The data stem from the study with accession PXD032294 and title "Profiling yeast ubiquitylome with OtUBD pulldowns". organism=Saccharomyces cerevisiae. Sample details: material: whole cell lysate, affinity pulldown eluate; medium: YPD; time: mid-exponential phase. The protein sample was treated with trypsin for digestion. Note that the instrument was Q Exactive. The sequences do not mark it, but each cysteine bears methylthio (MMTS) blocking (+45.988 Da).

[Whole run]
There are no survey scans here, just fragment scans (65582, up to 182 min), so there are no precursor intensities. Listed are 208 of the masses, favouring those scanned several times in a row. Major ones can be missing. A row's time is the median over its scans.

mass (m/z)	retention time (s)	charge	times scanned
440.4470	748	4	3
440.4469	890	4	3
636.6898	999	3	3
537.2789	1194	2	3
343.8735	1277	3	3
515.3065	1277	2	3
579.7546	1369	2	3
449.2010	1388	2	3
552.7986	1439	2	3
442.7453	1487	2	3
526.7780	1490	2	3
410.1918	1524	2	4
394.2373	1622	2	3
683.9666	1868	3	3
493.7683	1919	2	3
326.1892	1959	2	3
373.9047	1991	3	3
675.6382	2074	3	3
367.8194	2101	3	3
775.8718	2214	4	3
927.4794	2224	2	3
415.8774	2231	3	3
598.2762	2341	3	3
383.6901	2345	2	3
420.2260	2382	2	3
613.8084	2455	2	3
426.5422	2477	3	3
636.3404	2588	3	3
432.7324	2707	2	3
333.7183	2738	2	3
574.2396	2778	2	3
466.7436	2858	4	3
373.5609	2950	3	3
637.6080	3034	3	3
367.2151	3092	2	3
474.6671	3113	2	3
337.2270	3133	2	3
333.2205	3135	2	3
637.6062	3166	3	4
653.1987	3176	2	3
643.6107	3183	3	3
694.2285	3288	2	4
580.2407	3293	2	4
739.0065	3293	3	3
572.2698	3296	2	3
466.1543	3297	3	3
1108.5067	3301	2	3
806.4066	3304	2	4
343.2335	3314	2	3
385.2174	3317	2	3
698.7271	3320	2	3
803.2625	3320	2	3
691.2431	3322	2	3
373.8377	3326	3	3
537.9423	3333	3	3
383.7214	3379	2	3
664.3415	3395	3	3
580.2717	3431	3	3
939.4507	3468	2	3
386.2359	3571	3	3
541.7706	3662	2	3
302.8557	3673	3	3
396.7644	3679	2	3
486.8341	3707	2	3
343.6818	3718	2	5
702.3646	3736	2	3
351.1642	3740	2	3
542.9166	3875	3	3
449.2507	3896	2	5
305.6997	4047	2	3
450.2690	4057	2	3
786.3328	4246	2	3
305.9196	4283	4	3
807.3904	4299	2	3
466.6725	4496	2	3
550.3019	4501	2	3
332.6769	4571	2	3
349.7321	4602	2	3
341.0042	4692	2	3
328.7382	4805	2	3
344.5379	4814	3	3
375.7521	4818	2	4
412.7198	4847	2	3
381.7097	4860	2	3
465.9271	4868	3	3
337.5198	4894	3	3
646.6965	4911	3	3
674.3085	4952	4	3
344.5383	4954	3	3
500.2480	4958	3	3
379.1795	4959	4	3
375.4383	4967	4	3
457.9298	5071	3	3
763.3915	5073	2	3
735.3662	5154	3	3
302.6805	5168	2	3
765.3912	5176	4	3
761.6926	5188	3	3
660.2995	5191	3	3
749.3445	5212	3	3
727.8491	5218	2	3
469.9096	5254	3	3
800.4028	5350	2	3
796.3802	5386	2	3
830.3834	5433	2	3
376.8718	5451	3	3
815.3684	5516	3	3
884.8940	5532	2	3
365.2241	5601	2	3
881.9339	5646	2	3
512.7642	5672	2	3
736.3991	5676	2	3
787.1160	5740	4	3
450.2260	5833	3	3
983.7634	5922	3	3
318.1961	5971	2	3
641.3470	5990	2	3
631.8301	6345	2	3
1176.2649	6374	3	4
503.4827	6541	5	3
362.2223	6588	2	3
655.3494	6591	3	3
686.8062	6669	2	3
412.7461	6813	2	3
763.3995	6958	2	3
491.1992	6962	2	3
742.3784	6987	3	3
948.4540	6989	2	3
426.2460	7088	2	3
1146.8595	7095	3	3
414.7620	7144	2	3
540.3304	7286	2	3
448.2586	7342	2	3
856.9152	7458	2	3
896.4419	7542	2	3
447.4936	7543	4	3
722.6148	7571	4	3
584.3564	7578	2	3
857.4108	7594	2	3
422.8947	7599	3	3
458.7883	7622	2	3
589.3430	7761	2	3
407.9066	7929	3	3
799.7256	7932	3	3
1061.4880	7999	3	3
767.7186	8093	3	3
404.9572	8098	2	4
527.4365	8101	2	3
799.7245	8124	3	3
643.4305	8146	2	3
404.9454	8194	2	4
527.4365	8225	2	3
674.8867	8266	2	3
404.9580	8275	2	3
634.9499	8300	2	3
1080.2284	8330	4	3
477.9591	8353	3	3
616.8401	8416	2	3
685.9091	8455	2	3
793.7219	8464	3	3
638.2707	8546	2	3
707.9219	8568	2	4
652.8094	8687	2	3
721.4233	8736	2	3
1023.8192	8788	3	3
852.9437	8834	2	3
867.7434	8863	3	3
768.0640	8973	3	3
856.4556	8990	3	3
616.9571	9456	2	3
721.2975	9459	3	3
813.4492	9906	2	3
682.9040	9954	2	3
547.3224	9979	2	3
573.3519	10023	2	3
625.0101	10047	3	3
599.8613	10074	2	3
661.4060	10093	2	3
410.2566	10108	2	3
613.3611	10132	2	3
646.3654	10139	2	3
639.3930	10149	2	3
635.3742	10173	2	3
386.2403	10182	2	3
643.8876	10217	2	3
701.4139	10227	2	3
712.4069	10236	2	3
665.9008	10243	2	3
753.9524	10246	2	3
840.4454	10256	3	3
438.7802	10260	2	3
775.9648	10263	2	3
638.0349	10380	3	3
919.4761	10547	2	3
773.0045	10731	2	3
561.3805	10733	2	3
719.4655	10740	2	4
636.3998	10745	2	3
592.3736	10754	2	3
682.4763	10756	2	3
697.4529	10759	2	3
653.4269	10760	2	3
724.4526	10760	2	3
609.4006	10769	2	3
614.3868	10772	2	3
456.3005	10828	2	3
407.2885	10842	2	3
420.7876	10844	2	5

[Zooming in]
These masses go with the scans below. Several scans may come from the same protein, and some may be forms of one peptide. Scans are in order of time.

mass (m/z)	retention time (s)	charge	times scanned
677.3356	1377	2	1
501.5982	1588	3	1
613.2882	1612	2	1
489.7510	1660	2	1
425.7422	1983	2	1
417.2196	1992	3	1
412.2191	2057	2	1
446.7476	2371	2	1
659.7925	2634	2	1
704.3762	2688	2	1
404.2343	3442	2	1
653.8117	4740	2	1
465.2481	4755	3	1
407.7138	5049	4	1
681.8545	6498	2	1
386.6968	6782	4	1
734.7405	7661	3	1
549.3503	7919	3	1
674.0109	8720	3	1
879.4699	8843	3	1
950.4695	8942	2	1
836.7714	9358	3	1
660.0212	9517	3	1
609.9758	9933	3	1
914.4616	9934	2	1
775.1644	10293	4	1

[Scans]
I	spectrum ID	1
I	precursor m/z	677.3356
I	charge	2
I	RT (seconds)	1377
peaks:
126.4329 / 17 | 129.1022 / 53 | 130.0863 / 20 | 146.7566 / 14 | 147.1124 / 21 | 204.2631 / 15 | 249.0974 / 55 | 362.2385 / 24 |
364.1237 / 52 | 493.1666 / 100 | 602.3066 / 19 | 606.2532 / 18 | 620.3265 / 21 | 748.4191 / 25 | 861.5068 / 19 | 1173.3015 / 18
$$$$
Peptide call: (pyro)-QHDELKEESKK
Chance of being right: 99%
Close rivals: none
Protein: Myosin-2 (MYO2, P19524)
Fragment assignments:
y1-18 129.1022
y1-17 130.0863
y1 147.1124
b2 249.0974
y3 362.2385
b3 364.1237
b4 493.1666
b5 606.2532
y5 620.3265
y6 748.4191
y7 861.5068

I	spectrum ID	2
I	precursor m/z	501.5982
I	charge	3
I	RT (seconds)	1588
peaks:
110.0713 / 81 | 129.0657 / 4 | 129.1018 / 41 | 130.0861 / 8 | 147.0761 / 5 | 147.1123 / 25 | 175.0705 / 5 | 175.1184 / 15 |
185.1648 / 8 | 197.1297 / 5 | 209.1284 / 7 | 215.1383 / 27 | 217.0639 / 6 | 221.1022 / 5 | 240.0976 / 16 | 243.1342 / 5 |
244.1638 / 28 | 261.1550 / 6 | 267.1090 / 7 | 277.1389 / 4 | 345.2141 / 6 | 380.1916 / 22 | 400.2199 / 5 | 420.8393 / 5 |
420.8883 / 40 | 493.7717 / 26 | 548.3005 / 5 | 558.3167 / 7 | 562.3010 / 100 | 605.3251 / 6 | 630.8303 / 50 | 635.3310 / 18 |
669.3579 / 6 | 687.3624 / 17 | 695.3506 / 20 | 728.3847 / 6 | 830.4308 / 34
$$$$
Peptide call: LEHHRPQTEISR
Chance of being right: 99%
Close rivals: none
Protein: Phosphatidylinositol 4-kinase STT4 (STT4, P37297)
Fragment assignments:
imm. H 110.0713
y1 175.1184
a2 215.1383
b2 243.1342
int EH 267.1090
b3 380.1916
y10^3 420.8883
y8^2 493.7717
y9^2 562.3010
y5 605.3251
y10^2 630.8303
y11^2 695.3506
y7 830.4308

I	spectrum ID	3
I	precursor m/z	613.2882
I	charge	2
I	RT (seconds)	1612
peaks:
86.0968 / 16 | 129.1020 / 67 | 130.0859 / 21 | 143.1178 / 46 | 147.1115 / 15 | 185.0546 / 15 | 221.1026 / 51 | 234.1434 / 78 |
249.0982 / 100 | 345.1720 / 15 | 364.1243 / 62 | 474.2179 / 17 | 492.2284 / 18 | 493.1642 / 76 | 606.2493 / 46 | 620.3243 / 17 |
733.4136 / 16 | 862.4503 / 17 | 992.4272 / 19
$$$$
Compared with scan 1, this peptide measures about 128.09 Da lighter. Recurring here: that scan's b2, b3, b4, b5 and y1. Shifted by that mass: scan 1's y3 to 234.1434 (y2 here), y5 to 492.2284 (y4 here), y6 to 620.3243 (y5 here), y7 to 733.4136 (y6 here).
Peptide call: (pyro)-QHDELKEESK
Chance of being right: 99%
Close rivals: none
Protein: Myosin-2 (MYO2, P19524)
Fragment assignments:
imm. L/I 86.0968
y1-18 129.1020
y1-17 130.0859
y1 147.1115
a2 221.1026
y2 234.1434
b2 249.0982
y3-18 345.1720
b3 364.1243
y4-18 474.2179
y4 492.2284
b4 493.1642
b5 606.2493
y5 620.3243
y6 733.4136
y7 862.4503
b8 992.4272

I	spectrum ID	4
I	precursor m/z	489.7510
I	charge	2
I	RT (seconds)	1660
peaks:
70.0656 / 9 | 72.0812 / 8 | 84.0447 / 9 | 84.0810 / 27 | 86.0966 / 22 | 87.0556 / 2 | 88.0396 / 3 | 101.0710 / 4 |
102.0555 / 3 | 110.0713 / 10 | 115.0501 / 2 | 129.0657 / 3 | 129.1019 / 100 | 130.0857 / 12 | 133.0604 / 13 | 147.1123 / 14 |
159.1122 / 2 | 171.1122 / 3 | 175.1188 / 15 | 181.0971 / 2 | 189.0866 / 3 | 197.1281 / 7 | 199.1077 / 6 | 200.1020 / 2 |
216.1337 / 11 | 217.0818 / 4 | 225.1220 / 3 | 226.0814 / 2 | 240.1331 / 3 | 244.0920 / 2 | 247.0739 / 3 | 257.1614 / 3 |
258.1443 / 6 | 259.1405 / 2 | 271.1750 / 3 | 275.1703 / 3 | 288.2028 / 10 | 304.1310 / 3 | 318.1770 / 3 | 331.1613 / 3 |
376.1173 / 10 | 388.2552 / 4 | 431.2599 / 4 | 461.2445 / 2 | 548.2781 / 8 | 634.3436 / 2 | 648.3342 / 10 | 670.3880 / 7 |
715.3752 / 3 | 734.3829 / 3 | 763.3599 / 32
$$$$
Peptide call: SKDMELQK
Chance of being right: 99%
Close rivals: none
Protein: Myosin-2 (MYO2, P19524)
Fragment assignments:
imm. E-18 84.0447
imm. K-17 84.0810
imm. L/I 86.0966
imm. D 88.0396
imm. Q 101.0710
imm. E 102.0555
y1-18 129.1019
y1-17 130.0857
y1 147.1123
b2-17 199.1077
b2 216.1337
y2-18 257.1614
y2-17 258.1443
y2 275.1703
b3 331.1613
int DME 376.1173
y3 388.2552
y5 648.3342
y6 763.3599

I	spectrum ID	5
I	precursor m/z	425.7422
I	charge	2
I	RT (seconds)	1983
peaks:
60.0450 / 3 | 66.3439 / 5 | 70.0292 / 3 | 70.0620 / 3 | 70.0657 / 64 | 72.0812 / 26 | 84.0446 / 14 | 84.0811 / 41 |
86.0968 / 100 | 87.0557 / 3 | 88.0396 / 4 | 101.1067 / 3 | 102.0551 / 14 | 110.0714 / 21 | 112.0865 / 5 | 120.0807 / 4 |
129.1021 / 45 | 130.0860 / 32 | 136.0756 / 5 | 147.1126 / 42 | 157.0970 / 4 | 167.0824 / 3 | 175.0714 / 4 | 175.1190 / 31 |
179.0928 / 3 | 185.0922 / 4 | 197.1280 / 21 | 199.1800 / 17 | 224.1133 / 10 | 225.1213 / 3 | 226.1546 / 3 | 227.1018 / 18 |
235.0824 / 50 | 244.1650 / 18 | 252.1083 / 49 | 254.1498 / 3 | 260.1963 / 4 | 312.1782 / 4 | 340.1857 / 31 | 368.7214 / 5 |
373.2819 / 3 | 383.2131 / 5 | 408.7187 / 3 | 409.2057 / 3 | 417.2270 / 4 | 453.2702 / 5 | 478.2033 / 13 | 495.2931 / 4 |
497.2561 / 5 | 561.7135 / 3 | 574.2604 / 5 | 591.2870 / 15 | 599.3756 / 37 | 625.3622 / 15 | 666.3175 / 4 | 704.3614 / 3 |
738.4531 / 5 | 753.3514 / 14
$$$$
Peptide call: NHPEIIK
Chance of being right: 99%
Close rivals: none
Protein: Glycerol-3-phosphate O-acyltransferase 2 (GPT2, P36148)
Fragment assignments:
imm. P 70.0657
imm. E-18 84.0446
imm. K-17 84.0811
imm. L/I 86.0968
a1 87.0557
imm. K 101.1067
imm. E 102.0551
imm. H 110.0714
y1-18 129.1021
y1-17 130.0860
y1 147.1126
a2 224.1133
int PE 227.1018
b2-17 235.0824
b2 252.1083
y2 260.1963
int PEI 340.1857
y6^2 368.7214
y3 373.2819
p-17^2 417.2270
int PEII 453.2702
b4 478.2033
b5-17 574.2604
b5 591.2870
y5 599.3756

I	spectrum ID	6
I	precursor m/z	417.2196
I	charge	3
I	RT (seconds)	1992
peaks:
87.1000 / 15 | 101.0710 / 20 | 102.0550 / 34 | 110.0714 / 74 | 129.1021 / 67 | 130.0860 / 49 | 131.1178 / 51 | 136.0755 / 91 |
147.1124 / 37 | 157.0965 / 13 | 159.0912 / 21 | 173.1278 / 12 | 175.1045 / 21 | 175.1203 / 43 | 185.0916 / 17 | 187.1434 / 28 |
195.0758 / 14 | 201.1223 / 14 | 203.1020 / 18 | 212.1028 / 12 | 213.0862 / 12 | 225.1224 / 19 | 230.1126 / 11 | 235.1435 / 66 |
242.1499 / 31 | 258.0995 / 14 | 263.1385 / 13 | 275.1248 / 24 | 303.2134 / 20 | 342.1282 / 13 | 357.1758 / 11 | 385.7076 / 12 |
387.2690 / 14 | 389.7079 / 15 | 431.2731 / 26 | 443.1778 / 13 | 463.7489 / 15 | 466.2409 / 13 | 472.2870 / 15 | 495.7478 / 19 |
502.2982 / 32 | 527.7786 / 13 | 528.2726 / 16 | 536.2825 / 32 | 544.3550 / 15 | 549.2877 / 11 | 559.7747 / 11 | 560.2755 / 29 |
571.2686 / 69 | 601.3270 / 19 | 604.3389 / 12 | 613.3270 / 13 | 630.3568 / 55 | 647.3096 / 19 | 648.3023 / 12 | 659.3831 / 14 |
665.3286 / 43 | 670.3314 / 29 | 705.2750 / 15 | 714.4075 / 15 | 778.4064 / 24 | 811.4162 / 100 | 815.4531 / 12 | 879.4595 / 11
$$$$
Peptide call: LQETLENM(ox)KK
Chance of being right: 99%
Close rivals: none
Protein: Myosin-2 (MYO2, P19524)
Fragment assignments:
imm. Q 101.0710
imm. E 102.0550
y1-18 129.1021
y1-17 130.0860
y1 147.1124
b2-17 225.1224
b2 242.1499
int LEN 357.1758
y6^2 389.7079
y4-64 472.2870
y8-18^2 495.7478
y4 536.2825
y9-18^2 559.7747
y9-17^2 560.2755
y5-64 601.3270
y5-18 647.3096
y5-17 648.3023
y5 665.3286
y6-64 714.4075
y6 778.4064
y7 879.4595

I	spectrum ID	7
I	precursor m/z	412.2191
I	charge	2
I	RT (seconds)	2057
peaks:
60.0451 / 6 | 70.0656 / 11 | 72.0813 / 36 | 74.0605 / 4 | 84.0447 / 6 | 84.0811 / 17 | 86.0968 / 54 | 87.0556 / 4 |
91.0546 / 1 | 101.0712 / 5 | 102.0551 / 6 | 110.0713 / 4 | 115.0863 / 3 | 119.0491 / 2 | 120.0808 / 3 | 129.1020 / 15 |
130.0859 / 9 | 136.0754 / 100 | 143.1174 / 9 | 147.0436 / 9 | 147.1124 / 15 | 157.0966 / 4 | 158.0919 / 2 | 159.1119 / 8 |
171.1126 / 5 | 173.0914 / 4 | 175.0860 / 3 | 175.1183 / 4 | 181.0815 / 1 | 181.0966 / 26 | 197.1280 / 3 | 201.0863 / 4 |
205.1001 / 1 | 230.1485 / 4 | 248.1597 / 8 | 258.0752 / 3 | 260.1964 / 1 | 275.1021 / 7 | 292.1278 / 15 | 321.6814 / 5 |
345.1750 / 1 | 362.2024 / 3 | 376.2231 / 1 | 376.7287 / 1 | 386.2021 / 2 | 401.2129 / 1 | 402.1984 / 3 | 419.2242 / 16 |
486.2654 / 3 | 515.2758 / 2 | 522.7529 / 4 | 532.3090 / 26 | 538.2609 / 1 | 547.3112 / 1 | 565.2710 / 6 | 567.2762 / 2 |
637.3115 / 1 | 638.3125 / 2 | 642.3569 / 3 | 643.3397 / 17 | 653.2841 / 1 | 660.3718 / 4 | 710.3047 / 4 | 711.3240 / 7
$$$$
Peptide call: YQIGNTK
Chance of being right: 99%
Close rivals: none
Protein: Myosin-2 (MYO2, P19524) (or a close relative)
Fragment assignments:
imm. T 74.0605
imm. Q-17 84.0447
imm. K-17 84.0811
imm. L/I 86.0968
imm. N 87.0556
imm. Q 101.0712
y1-18 129.1020
y1-17 130.0859
imm. Y 136.0754
int IG-28 143.1174
y1 147.1124
int IG 171.1126
y2-18 230.1485
y2 248.1597
b2-17 275.1021
b2 292.1278
y6-18^2 321.6814
y3-17 345.1750
y3 362.2024
int IGNT 386.2021
y4-18 401.2129
y4-17 402.1984
y4 419.2242
y5-17 515.2758
y5 532.3090
y6-18 642.3569
y6-17 643.3397
y6 660.3718

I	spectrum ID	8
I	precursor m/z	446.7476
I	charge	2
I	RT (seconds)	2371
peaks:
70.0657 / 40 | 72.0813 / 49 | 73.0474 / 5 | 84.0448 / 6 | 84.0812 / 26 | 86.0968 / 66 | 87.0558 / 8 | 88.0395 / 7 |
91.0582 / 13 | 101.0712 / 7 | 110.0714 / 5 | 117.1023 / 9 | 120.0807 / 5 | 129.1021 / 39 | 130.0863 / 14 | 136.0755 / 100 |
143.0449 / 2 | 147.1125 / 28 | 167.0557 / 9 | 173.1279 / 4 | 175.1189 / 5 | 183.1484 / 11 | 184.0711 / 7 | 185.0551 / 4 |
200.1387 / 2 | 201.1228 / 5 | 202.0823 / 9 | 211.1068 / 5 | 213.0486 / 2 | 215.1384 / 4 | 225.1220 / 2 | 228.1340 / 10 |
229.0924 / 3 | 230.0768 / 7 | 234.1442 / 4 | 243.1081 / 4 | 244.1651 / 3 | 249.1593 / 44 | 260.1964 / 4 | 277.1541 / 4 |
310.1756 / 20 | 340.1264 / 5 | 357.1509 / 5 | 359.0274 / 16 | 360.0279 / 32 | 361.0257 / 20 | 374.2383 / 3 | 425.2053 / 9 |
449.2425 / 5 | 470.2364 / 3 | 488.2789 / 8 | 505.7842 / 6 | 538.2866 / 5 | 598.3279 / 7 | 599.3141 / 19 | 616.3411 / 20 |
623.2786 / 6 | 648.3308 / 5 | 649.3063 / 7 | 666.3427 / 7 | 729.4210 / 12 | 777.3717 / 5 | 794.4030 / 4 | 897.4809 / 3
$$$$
Peptide call: YLQNNIK
Chance of being right: 99%
Close rivals: none
Protein: Myosin-2 (MYO2, P19524)
Fragment assignments:
imm. Q-17 84.0448
imm. K-17 84.0812
imm. L/I 86.0968
imm. N 87.0558
imm. Q 101.0712
y1-18 129.1021
y1-17 130.0863
imm. Y 136.0755
y1 147.1125
a2 249.1593
y2 260.1964
b2 277.1541
int QNN 357.1509
y3 374.2383
int LQNN 470.2364
y4 488.2789
y5-17 599.3141
y5 616.3411
y6 729.4210

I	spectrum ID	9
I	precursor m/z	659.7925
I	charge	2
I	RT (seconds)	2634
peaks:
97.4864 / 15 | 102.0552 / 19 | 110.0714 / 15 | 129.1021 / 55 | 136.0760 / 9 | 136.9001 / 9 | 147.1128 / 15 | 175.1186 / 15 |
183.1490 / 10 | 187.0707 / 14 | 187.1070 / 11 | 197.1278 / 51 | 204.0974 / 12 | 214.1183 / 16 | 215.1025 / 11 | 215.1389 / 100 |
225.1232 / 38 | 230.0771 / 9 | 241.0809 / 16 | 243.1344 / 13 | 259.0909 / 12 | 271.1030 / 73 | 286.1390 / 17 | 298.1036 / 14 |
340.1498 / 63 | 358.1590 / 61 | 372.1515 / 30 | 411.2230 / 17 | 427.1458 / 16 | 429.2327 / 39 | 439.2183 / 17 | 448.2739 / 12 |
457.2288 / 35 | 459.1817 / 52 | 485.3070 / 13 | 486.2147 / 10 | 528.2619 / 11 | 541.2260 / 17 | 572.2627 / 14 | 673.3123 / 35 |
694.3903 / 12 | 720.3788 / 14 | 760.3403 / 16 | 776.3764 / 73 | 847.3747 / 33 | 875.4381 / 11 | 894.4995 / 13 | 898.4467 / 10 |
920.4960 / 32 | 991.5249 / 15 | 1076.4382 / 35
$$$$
Peptide call: ELDNSSTISTHD
Chance of being right: 99%
Close rivals: none
Protein: Glucose-6-phosphate isomerase (PGI1, P12709)
Fragment assignments:
a1 102.0552
imm. H 110.0714
a2 215.1389
b2-18 225.1232
int DN 230.0771
b2 243.1344
y2 271.1030
b3-18 340.1498
b3 358.1590
y3 372.1515
y4 459.1817
b5-18 541.2260
y5 572.2627
y6 673.3123
y7 760.3403
y8 847.3747
y10 1076.4382

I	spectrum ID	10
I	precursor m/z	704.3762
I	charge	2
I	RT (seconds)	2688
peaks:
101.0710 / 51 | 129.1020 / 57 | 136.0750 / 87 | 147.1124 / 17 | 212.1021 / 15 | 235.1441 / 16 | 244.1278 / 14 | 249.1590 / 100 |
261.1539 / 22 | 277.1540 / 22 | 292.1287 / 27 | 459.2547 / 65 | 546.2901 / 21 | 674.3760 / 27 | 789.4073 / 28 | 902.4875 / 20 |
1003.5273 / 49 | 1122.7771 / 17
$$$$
Peptide call: LYQTLDKSPTNK
Chance of being right: 99%
Close rivals: none
Protein: Myosin-2 (MYO2, P19524)
Fragment assignments:
imm. Q 101.0710
y1-18 129.1020
imm. Y 136.0750
y1 147.1124
y2-17 244.1278
a2 249.1590
y2 261.1539
b2 277.1540
int YQ 292.1287
y4 459.2547
y5 546.2901
y6 674.3760
y7 789.4073
y8 902.4875
y9 1003.5273

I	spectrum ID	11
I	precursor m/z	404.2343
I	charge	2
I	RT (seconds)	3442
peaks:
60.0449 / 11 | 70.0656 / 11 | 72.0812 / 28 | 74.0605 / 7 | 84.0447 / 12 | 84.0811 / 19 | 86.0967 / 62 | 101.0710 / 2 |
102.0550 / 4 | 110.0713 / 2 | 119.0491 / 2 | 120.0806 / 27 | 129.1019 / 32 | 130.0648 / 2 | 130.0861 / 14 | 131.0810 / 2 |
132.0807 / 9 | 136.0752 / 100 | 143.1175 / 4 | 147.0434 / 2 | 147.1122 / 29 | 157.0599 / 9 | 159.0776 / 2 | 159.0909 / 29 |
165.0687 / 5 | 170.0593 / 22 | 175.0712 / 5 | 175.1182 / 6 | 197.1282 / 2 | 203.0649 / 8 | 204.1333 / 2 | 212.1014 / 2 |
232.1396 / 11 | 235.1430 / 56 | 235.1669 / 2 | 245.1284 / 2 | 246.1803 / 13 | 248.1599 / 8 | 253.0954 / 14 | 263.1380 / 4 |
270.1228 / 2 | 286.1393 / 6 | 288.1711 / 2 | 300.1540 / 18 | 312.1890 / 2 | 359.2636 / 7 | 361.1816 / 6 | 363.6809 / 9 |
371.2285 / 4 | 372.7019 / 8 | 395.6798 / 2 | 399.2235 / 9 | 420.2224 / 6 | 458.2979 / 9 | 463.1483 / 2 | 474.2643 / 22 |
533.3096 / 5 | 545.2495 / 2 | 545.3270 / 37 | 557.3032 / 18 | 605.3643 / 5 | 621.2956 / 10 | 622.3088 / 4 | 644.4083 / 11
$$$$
Peptide call: YVADIVK
Chance of being right: 95%
Close rivals: none
Protein: Myosin-2 (MYO2, P19524)
Fragment assignments:
imm. V 72.0812
imm. K-17 84.0811
imm. L/I 86.0967
y1-18 129.1019
y1-17 130.0861
imm. Y 136.0752
y1 147.1122
a2 235.1430
b2-18 245.1284
y2 246.1803
b2 263.1380
int VAD 286.1393
int ADI 300.1540
y3 359.2636
int VADI 399.2235
y5 545.3270

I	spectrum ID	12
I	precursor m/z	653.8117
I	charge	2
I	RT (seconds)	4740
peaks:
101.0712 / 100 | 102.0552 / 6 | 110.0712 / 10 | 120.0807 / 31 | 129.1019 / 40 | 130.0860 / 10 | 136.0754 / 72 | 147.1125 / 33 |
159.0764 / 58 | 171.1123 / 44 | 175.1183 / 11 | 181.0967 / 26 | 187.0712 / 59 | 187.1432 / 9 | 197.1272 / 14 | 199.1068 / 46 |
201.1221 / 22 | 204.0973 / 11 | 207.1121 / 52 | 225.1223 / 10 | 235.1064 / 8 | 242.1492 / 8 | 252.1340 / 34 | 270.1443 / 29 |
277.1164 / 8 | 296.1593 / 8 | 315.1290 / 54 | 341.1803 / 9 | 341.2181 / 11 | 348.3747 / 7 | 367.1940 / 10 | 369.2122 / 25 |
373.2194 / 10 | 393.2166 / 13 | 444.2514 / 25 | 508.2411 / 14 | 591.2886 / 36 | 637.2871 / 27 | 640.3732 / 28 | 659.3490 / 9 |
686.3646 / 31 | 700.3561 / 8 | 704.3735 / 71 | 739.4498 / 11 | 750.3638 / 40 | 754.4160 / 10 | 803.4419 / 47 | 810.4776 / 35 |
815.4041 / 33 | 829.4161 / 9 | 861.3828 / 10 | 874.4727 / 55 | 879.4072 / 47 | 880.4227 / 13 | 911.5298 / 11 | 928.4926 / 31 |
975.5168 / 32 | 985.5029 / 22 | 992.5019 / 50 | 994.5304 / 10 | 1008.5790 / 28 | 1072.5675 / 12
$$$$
Peptide call: DAQLELEDM(ox)VK
Chance of being right: 99%
Close rivals: none
Protein: Myosin-2 (MYO2, P19524)
Fragment assignments:
imm. Q 101.0712
imm. E 102.0552
y1-18 129.1019
y1-17 130.0860
y1 147.1125
a2 159.0764
b2 187.0712
b3 315.1290
y3 393.2166
y4 508.2411
y5 637.2871
y6 750.3638
y7 879.4072
y8-64 928.4926
y8 992.5019

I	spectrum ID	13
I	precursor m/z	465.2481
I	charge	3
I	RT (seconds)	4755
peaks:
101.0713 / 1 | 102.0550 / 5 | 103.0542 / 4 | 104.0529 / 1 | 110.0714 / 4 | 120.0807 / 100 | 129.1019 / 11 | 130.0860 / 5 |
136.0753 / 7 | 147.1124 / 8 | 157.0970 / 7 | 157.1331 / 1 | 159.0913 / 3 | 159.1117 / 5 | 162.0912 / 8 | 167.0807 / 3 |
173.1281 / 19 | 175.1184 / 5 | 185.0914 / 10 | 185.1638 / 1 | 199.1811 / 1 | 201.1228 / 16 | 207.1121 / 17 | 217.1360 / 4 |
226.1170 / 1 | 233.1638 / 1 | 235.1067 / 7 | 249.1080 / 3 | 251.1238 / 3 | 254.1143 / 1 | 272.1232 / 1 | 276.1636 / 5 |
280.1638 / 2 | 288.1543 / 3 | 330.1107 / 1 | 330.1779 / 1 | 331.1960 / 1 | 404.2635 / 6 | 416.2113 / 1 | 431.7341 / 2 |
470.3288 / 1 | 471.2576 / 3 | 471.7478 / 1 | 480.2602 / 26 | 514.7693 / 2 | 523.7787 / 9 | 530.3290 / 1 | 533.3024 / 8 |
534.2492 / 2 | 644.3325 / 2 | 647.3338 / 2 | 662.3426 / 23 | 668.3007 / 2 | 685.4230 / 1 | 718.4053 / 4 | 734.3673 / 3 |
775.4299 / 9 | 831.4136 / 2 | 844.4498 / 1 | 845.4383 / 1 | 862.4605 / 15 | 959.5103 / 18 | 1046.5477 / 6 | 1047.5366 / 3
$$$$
Peptide call: FSLSPSIEETRK
Chance of being right: 99%
Close rivals: none
Protein: Altered inheritance of mitochondria protein 36, mitochondrial (AIM36, Q03798)
Fragment assignments:
imm. E 102.0550
imm. F 120.0807
y1-18 129.1019
y1-17 130.0860
y1 147.1124
int SP-28 157.0970
int SP-18 167.0807
int SL-28 173.1281
int SP 185.0914
int SL 201.1228
a2 207.1121
b2 235.1067
int SPS-18 254.1143
int SPS 272.1232
int SLS 288.1543
b3-18 330.1779
y3 404.2635
y7^2 431.7341
y8-18^2 471.2576
y8-17^2 471.7478
y8^2 480.2602
y9-18^2 514.7693
y9^2 523.7787
y4 533.3024
y5-18 644.3325
y5 662.3426
y6 775.4299
y7-18 844.4498
y7-17 845.4383
y7 862.4605
y8 959.5103
y9 1046.5477

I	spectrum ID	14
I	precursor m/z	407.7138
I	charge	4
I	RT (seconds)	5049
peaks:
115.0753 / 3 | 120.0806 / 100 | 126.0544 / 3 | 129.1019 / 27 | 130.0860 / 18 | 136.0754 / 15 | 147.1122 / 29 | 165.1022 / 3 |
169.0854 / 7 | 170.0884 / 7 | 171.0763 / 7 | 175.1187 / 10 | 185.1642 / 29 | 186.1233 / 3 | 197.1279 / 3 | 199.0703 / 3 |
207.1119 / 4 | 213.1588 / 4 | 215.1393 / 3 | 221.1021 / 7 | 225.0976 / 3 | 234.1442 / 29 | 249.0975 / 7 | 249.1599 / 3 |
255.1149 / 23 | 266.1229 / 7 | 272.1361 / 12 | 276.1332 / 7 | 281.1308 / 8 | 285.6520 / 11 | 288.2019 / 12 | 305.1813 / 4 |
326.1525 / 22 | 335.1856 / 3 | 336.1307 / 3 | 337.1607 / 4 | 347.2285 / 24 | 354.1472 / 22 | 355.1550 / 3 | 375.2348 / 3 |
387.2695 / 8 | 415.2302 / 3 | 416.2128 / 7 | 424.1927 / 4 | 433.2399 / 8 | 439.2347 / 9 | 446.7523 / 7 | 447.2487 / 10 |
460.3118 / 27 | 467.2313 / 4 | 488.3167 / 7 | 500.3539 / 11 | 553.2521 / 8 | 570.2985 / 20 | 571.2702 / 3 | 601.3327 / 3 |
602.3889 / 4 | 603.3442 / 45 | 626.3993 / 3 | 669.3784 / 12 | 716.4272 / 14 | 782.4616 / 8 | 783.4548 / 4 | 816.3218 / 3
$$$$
Peptide call: AQHSFFQLVHQGTK
Chance of being right: 99%
Close rivals: none
Protein: Glucose-6-phosphate isomerase (PGI1, P12709)
Fragment assignments:
imm. F 120.0806
y1-18 129.1019
y1-17 130.0860
y1 147.1122
b3^2 169.0854
y5^2 285.6520
y3 305.1813
y6^2 335.1856
b3 337.1607
y4-18 415.2302
y4-17 416.2128
b4 424.1927
y4 433.2399
y8-18^2 446.7523
y8-17^2 447.2487
b5-18 553.2521
y5 570.2985
b5 571.2702
y6 669.3784
y7 782.4616

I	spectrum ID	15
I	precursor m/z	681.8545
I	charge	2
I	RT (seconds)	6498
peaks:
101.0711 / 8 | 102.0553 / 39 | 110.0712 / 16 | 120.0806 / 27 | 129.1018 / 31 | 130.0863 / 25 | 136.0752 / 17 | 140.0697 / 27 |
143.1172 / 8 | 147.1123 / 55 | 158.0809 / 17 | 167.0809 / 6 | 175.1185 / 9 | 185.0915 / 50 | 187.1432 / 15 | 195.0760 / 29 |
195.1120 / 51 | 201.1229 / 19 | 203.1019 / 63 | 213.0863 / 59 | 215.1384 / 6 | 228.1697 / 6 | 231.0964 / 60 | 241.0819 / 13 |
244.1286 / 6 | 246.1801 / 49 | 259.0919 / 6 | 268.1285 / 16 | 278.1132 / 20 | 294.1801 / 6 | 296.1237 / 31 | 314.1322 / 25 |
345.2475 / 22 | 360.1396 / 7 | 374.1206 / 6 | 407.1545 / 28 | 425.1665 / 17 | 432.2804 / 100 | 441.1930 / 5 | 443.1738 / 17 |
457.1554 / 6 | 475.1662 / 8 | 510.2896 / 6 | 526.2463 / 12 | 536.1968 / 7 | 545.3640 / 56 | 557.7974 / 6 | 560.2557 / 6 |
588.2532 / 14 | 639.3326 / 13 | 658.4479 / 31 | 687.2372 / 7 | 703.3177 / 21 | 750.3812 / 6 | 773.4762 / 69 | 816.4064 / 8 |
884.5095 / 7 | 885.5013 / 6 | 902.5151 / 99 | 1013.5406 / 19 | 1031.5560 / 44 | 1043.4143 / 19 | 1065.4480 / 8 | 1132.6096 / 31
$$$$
Peptide call: ETTEEDIISVVK
Chance of being right: 99%
Close rivals: none
Protein: Myosin-2 (MYO2, P19524)
Fragment assignments:
a1 102.0553
y1-18 129.1018
y1-17 130.0863
y1 147.1123
int IS 201.1229
a2 203.1019
b2-18 213.0863
y2-18 228.1697
b2 231.0964
int EE-18 241.0819
y2 246.1801
int EE 259.0919
b3-18 314.1322
y3 345.2475
int TEE 360.1396
int EED 374.1206
y4 432.2804
b4-18 443.1738
int TEED 475.1662
y5 545.3640
y10-18^2 557.7974
y6 658.4479
b6-18 687.2372
y7 773.4762
y8-18 884.5095
y8 902.5151
y9-18 1013.5406
y9 1031.5560
y10 1132.6096

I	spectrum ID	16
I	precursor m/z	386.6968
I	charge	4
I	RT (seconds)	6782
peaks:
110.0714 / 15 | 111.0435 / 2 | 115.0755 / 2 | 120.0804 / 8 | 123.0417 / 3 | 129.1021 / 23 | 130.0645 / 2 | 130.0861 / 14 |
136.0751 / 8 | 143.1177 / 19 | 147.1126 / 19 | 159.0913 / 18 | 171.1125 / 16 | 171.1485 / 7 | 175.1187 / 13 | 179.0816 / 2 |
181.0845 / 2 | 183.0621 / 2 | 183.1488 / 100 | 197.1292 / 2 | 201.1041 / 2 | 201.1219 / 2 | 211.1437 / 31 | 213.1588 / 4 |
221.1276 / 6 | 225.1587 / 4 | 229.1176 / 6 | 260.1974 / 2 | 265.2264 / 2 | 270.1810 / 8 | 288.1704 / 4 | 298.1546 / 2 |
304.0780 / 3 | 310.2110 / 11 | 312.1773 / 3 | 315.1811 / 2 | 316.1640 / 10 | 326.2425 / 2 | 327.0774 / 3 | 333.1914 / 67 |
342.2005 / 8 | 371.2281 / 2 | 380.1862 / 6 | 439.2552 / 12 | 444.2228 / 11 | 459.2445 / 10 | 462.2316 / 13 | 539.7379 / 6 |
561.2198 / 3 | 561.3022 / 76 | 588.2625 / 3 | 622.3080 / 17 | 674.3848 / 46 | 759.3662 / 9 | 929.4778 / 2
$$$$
Peptide call: VAVVPCGLHYFHR
Chance of being right: 99%
Close rivals: none
Protein: Glycerol-3-phosphate O-acyltransferase 2 (GPT2, P36148)
Fragment assignments:
imm. H 110.0714
imm. F 120.0804
imm. Y 136.0751
a2 143.1177
b2 171.1125
y1 175.1187
b3 270.1810
int PCG 304.0780
y2 312.1773
y5^2 380.1862
y3 459.2445
y8^2 539.7379
y9^2 588.2625
y4 622.3080
y5 759.3662
y7 929.4778

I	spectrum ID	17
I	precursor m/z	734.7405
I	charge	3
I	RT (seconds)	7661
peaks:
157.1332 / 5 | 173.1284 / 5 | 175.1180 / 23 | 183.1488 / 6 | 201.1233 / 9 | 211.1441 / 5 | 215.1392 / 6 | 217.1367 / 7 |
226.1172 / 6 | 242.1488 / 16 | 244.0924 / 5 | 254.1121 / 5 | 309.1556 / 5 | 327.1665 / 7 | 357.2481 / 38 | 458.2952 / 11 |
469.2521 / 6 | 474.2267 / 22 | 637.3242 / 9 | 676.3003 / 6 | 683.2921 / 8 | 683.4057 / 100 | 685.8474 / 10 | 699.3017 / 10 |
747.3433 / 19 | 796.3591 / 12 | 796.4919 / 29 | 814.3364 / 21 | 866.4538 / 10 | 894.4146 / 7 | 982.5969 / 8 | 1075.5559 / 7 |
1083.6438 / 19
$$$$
Peptide call: LQTAM(ox)SLGTVTTSVLPQTPLK
Chance of being right: 90%
Close rivals: none
Protein: Myosin-2 (MYO2, P19524)
Fragment assignments:
int SL-28 173.1284
int LP-28 183.1488
int SL 201.1233
int LP 211.1441
int PQ 226.1172
b2 242.1488
int PQT-18 309.1556
int PQT 327.1665
y3 357.2481
y4 458.2952
y6 683.4057
y7 796.4919
y9 982.5969
y10 1083.6438

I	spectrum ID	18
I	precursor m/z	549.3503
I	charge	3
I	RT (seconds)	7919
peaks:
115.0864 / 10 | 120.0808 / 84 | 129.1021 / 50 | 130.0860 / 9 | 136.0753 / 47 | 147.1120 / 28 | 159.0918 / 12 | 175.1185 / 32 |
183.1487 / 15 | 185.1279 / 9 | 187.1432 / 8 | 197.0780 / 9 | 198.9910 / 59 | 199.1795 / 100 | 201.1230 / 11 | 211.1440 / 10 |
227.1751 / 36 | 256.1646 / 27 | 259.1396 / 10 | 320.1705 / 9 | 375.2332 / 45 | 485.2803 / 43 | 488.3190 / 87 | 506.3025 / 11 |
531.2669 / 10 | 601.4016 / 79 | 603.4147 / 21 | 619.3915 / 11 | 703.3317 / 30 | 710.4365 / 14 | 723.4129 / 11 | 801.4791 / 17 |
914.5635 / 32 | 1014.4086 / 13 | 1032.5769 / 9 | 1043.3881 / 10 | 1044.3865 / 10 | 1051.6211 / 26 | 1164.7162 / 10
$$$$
Peptide call: ILAALLHIGNIEIKK
Chance of being right: 90%
Close rivals: none
Protein: Myosin-2 (MYO2, P19524)
Fragment assignments:
y1-18 129.1021
y1-17 130.0860
y1 147.1120
a2 199.1795
b2 227.1751
int LAA 256.1646
y13^2 710.4365
y7 801.4791
y8 914.5635
y9 1051.6211
y10 1164.7162

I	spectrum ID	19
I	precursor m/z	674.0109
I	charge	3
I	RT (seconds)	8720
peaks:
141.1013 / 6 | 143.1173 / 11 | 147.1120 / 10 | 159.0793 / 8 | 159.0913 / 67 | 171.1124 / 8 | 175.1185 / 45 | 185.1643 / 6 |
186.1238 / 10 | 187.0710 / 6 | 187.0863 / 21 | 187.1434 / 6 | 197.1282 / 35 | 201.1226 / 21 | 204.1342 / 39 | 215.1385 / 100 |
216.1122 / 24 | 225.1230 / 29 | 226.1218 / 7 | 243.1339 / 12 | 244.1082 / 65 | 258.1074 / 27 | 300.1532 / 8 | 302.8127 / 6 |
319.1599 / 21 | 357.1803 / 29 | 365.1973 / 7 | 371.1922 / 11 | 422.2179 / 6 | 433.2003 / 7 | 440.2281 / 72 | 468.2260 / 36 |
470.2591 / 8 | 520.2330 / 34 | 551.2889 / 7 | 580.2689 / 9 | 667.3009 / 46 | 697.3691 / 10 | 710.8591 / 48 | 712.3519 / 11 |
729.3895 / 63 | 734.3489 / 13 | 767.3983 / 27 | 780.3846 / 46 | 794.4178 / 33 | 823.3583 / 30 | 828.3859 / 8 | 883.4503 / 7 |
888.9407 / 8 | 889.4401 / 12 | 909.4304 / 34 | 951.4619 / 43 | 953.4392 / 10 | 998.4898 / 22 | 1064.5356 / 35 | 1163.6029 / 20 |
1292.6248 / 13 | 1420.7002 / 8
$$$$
Peptide call: ELGWIGAEVIKNEFNDGK picked at isotope +1
Chance of being right: 99%
Close rivals: none
Protein: Myosin-2 (MYO2, P19524)
Fragment assignments:
int LG-28 143.1173
y1 147.1120
imm. W 159.0913
int LG 171.1124
y2-18 186.1238
y2 204.1342
a2 215.1385
int GW-28 216.1122
b2-18 225.1230
b2 243.1339
int GW 244.1082
int GAE 258.1074
b3 300.1532
y3 319.1599
int IGAE 371.1922
y4 433.2003
b4-18 468.2260
y5 580.2689
y13^2 710.8591
y14^2 767.3983
y7 823.3583
y16^2 888.9407
y16^2 iso1 889.4401
y8 951.4619
y9 1064.5356
y10 1163.6029
y11 1292.6248
y13 1420.7002

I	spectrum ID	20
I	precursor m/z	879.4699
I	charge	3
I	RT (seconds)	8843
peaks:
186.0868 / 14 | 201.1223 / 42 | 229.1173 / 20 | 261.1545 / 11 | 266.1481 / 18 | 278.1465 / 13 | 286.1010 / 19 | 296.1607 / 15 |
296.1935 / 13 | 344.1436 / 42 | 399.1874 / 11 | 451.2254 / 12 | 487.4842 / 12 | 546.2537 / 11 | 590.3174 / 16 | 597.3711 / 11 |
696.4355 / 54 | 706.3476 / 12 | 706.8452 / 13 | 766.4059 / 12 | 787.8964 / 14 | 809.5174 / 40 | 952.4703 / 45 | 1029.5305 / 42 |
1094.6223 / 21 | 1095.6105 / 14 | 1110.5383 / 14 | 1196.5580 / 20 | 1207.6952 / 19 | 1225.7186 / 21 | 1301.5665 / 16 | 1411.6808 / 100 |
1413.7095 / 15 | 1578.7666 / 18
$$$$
Peptide call: KAINAVVISESLPGFSAGETSGFLNK
Chance of being right: 90%
Close rivals: none
Protein: Myosin-2 (MYO2, P19524)
Fragment assignments:
int NA 186.0868
int IS 201.1223
y2 261.1545
b3-17 296.1935
b6 597.3711
b7 696.4355
y14^2 706.3476
y14^2 iso1 706.8452
y7 766.4059
b8 809.5174
y9 952.4703
b11-18 1094.6223
b11-17 1095.6105
y11 1110.5383
b12-18 1207.6952
b12 1225.7186
y14 1411.6808

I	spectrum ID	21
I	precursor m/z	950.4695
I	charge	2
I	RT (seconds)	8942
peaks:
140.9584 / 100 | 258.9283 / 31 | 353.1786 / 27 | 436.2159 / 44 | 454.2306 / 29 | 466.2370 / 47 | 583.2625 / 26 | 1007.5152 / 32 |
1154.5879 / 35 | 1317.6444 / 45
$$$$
Peptide call: (pyro)-QQITEYFNTNIVQYR
Chance of being right: 90%
Close rivals: none
Protein: Phosphatidylinositol 4-kinase STT4 (STT4, P37297)
Fragment assignments:
b3 353.1786
b4-18 436.2159
b4 454.2306
y3 466.2370
b5 583.2625
y8 1007.5152
y9 1154.5879
y10 1317.6444

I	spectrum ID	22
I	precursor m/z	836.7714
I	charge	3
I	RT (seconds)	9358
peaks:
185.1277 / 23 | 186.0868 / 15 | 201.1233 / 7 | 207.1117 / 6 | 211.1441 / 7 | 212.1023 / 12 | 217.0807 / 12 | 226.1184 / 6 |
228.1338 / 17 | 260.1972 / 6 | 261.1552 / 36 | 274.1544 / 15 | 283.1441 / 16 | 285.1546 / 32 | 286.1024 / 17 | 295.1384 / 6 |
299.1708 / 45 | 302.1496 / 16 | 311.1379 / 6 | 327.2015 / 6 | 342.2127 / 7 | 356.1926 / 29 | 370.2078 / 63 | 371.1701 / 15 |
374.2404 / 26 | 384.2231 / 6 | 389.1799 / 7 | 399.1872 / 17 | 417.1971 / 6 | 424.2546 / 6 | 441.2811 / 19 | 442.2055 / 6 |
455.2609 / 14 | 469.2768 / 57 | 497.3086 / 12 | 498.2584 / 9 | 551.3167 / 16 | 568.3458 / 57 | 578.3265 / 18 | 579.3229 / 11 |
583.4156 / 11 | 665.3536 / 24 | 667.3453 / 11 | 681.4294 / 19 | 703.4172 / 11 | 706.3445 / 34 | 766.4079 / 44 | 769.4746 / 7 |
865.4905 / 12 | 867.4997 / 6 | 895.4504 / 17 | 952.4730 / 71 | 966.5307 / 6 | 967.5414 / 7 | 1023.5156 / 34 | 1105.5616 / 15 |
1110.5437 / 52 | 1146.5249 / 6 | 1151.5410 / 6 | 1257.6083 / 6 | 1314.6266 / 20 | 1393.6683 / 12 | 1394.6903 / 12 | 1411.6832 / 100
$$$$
Compared with scan 20, the neutral mass is about 128.10 Da lighter. Shared peaks include that scan's y2, y7, y9, y11, y14 and y14^2. Shifted by that mass: that scan's b6 to 469.2768 (b5 here), b7 to 568.3458 (b6 here), b8 to 681.4294 (b7 here).
Peptide call: AINAVVISESLPGFSAGETSGFLNK
Chance of being right: 99%
Close rivals: none
Protein: Myosin-2 (MYO2, P19524)
Fragment assignments:
b2 185.1277
int NA 186.0868
int IS 201.1233
int LP 211.1441
int SE 217.0807
int IN 228.1338
y2 261.1552
int NAV 285.1546
b3 299.1708
int PGF 302.1496
a4 342.2127
b4 370.2078
y3 374.2404
int NAVV 384.2231
int PGFS 389.1799
int ISES 417.1971
a5 441.2811
b5 469.2768
b6-17 551.3167
b6 568.3458
y5 578.3265
y6 665.3536
b7 681.4294
y14^2 706.3445
y7 766.4079
y8 895.4504
y9 952.4730
b10-18 966.5307
b10-18 iso1 967.5414
y10 1023.5156
y22^2 1105.5616
y11 1110.5437
y12 1257.6083
y13 1314.6266
y14-18 1393.6683
y14 1411.6832

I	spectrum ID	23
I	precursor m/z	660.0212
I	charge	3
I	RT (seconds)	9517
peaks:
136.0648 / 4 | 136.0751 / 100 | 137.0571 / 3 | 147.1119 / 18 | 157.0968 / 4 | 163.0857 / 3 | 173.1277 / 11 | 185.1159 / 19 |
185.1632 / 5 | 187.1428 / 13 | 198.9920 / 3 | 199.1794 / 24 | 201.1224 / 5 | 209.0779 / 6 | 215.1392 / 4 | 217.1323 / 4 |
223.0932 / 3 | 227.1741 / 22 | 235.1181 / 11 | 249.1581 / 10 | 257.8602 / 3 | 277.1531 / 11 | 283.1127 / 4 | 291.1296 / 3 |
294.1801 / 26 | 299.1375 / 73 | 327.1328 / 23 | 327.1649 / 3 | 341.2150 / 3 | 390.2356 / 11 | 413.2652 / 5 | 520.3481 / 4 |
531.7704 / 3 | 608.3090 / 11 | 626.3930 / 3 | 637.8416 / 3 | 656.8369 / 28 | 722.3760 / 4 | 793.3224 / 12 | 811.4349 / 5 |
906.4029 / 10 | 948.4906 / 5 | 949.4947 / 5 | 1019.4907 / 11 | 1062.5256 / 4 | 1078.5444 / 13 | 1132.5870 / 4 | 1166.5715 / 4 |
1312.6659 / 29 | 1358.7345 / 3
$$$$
Peptide call: YYILIPHEQWDLIFK
Chance of being right: 99%
Close rivals: none
Protein: Myosin-2 (MYO2, P19524)
Fragment assignments:
imm. Y 136.0751
y1 147.1119
int IL-28 199.1794
int IL 227.1741
int PH 235.1181
y2-17 277.1531
y2 294.1801
a2 299.1375
b2 327.1328
y3-17 390.2356
y4 520.3481
y9^2 608.3090
y10^2 656.8369
int PHEQWD 793.3224
y8 1078.5444
y10 1312.6659

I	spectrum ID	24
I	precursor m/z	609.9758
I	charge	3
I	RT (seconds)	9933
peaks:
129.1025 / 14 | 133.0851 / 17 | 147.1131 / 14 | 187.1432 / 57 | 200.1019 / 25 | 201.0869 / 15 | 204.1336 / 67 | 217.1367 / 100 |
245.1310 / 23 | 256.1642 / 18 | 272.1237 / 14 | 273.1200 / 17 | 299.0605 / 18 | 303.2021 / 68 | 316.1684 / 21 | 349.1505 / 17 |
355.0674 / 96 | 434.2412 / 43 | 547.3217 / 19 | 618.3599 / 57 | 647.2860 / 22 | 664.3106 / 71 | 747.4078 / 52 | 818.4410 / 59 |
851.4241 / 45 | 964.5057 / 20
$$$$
Peptide call: MLASNFFAQAEALMVGK
Chance of being right: 99%
Close rivals: none
Protein: Glucose-6-phosphate isomerase (PGI1, P12709)
Fragment assignments:
y1-18 129.1025
y1 147.1131
int AQ 200.1019
int AE 201.0869
y2 204.1336
a2 217.1367
b2 245.1310
int AEA 272.1237
int ASN 273.1200
y3 303.2021
b3 316.1684
int SNF 349.1505
y4 434.2412
y5 547.3217
y6 618.3599
b6-17 647.2860
b6 664.3106
y7 747.4078
y8 818.4410

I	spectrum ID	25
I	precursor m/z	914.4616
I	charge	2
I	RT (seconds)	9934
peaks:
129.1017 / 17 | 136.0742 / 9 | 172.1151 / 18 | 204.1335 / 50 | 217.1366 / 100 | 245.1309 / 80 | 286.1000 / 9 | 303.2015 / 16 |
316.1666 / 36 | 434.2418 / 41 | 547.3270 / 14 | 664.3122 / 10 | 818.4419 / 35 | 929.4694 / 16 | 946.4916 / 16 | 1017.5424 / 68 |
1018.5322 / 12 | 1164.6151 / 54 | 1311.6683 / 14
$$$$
Same neutral mass as scan 24, in a different charge state and at about the same time. The peaks in common include scan 24's b2, b3, b6, y2, y3, y4, y5 and y8.
Peptide call: MLASNFFAQAEALMVGK
Chance of being right: 99%
Close rivals: none
Protein: Glucose-6-phosphate isomerase (PGI1, P12709)
Fragment assignments:
y1-18 129.1017
y2 204.1335
a2 217.1366
b2 245.1309
y3 303.2015
b3 316.1666
y4 434.2418
y5 547.3270
b6 664.3122
y8 818.4419
y9-17 929.4694
y9 946.4916
y10 1017.5424
y11 1164.6151
y12 1311.6683

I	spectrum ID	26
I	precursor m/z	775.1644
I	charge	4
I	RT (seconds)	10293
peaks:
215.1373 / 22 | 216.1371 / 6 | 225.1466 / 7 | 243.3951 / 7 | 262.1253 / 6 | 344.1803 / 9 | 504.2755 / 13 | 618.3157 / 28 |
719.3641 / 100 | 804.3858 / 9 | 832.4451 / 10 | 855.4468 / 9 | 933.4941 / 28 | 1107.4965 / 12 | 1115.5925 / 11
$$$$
Peptide call: VVDPETTLFLIASKTFTTAETITNANTAK
Chance of being right: 90%
Close rivals: none
Protein: Glucose-6-phosphate isomerase (PGI1, P12709)
Fragment assignments:
int TL 215.1373
int ETI 344.1803
y5 504.2755
y6 618.3157
y7 719.3641
y8 832.4451
b8 855.4468
y9 933.4941
b10 1115.5925

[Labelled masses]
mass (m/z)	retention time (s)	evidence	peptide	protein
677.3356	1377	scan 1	(pyro)-QHDELKEESKK	MYO2
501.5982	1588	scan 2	LEHHRPQTEISR	STT4
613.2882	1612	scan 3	(pyro)-QHDELKEESK	MYO2
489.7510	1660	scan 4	SKDMELQK	MYO2
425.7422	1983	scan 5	NHPEIIK	GPT2
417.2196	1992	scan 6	LQETLENM(ox)KK	MYO2
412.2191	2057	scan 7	YQIGNTK	MYO2 (or a close relative)
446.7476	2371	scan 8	YLQNNIK	MYO2
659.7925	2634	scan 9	ELDNSSTISTHD	PGI1
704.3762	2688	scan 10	LYQTLDKSPTNK	MYO2
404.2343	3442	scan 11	YVADIVK	MYO2
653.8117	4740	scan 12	DAQLELEDM(ox)VK	MYO2
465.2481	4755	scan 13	FSLSPSIEETRK	AIM36
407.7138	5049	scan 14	AQHSFFQLVHQGTK	PGI1
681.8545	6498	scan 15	ETTEEDIISVVK	MYO2
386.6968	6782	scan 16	VAVVPCGLHYFHR	GPT2
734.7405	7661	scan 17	LQTAM(ox)SLGTVTTSVLPQTPLK	MYO2
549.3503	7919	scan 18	ILAALLHIGNIEIKK	MYO2
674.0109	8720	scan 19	ELGWIGAEVIKNEFNDGK picked at isotope +1	MYO2
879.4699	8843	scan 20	KAINAVVISESLPGFSAGETSGFLNK	MYO2
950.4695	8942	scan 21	(pyro)-QQITEYFNTNIVQYR	STT4
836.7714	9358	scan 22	AINAVVISESLPGFSAGETSGFLNK	MYO2
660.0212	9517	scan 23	YYILIPHEQWDLIFK	MYO2
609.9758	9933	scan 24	MLASNFFAQAEALMVGK	PGI1
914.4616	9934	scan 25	MLASNFFAQAEALMVGK	PGI1
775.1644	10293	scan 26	VVDPETTLFLIASKTFTTAETITNANTAK	PGI1

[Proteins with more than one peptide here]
- Scans 1, 3, 4, 6, 7, 8, 10, 11, 12, 15, 17, 18, 19, 20, 22 and 23: 16 peptides of Myosin-2 (MYO2, P19524). These scans cover residues 15-32, 337-351, 538-549, 718-732, 735-746, 759-765, 813-819, 981-990, 1001-1008, 1023-1044, 1080-1100, 1320-1345 and 1494-1500 of its 1574 residues. 1 of the peptides could also come from a close relative.
- Scans 2 and 21: 2 peptides of Phosphatidylinositol 4-kinase STT4 (STT4, P37297). These scans cover residues 649-660 and 765-779 of its 1900 residues.
- Scans 5 and 16: 2 peptides of Glycerol-3-phosphate O-acyltransferase 2 (GPT2, P36148). These scans cover residues 158-164 and 292-304 of its 743 residues.
- Scans 9, 14, 24, 25 and 26: 4 peptides of Glucose-6-phosphate isomerase (PGI1, P12709). These scans cover residues 206-234, 396-409, 433-449 and 529-540 of its 554 residues.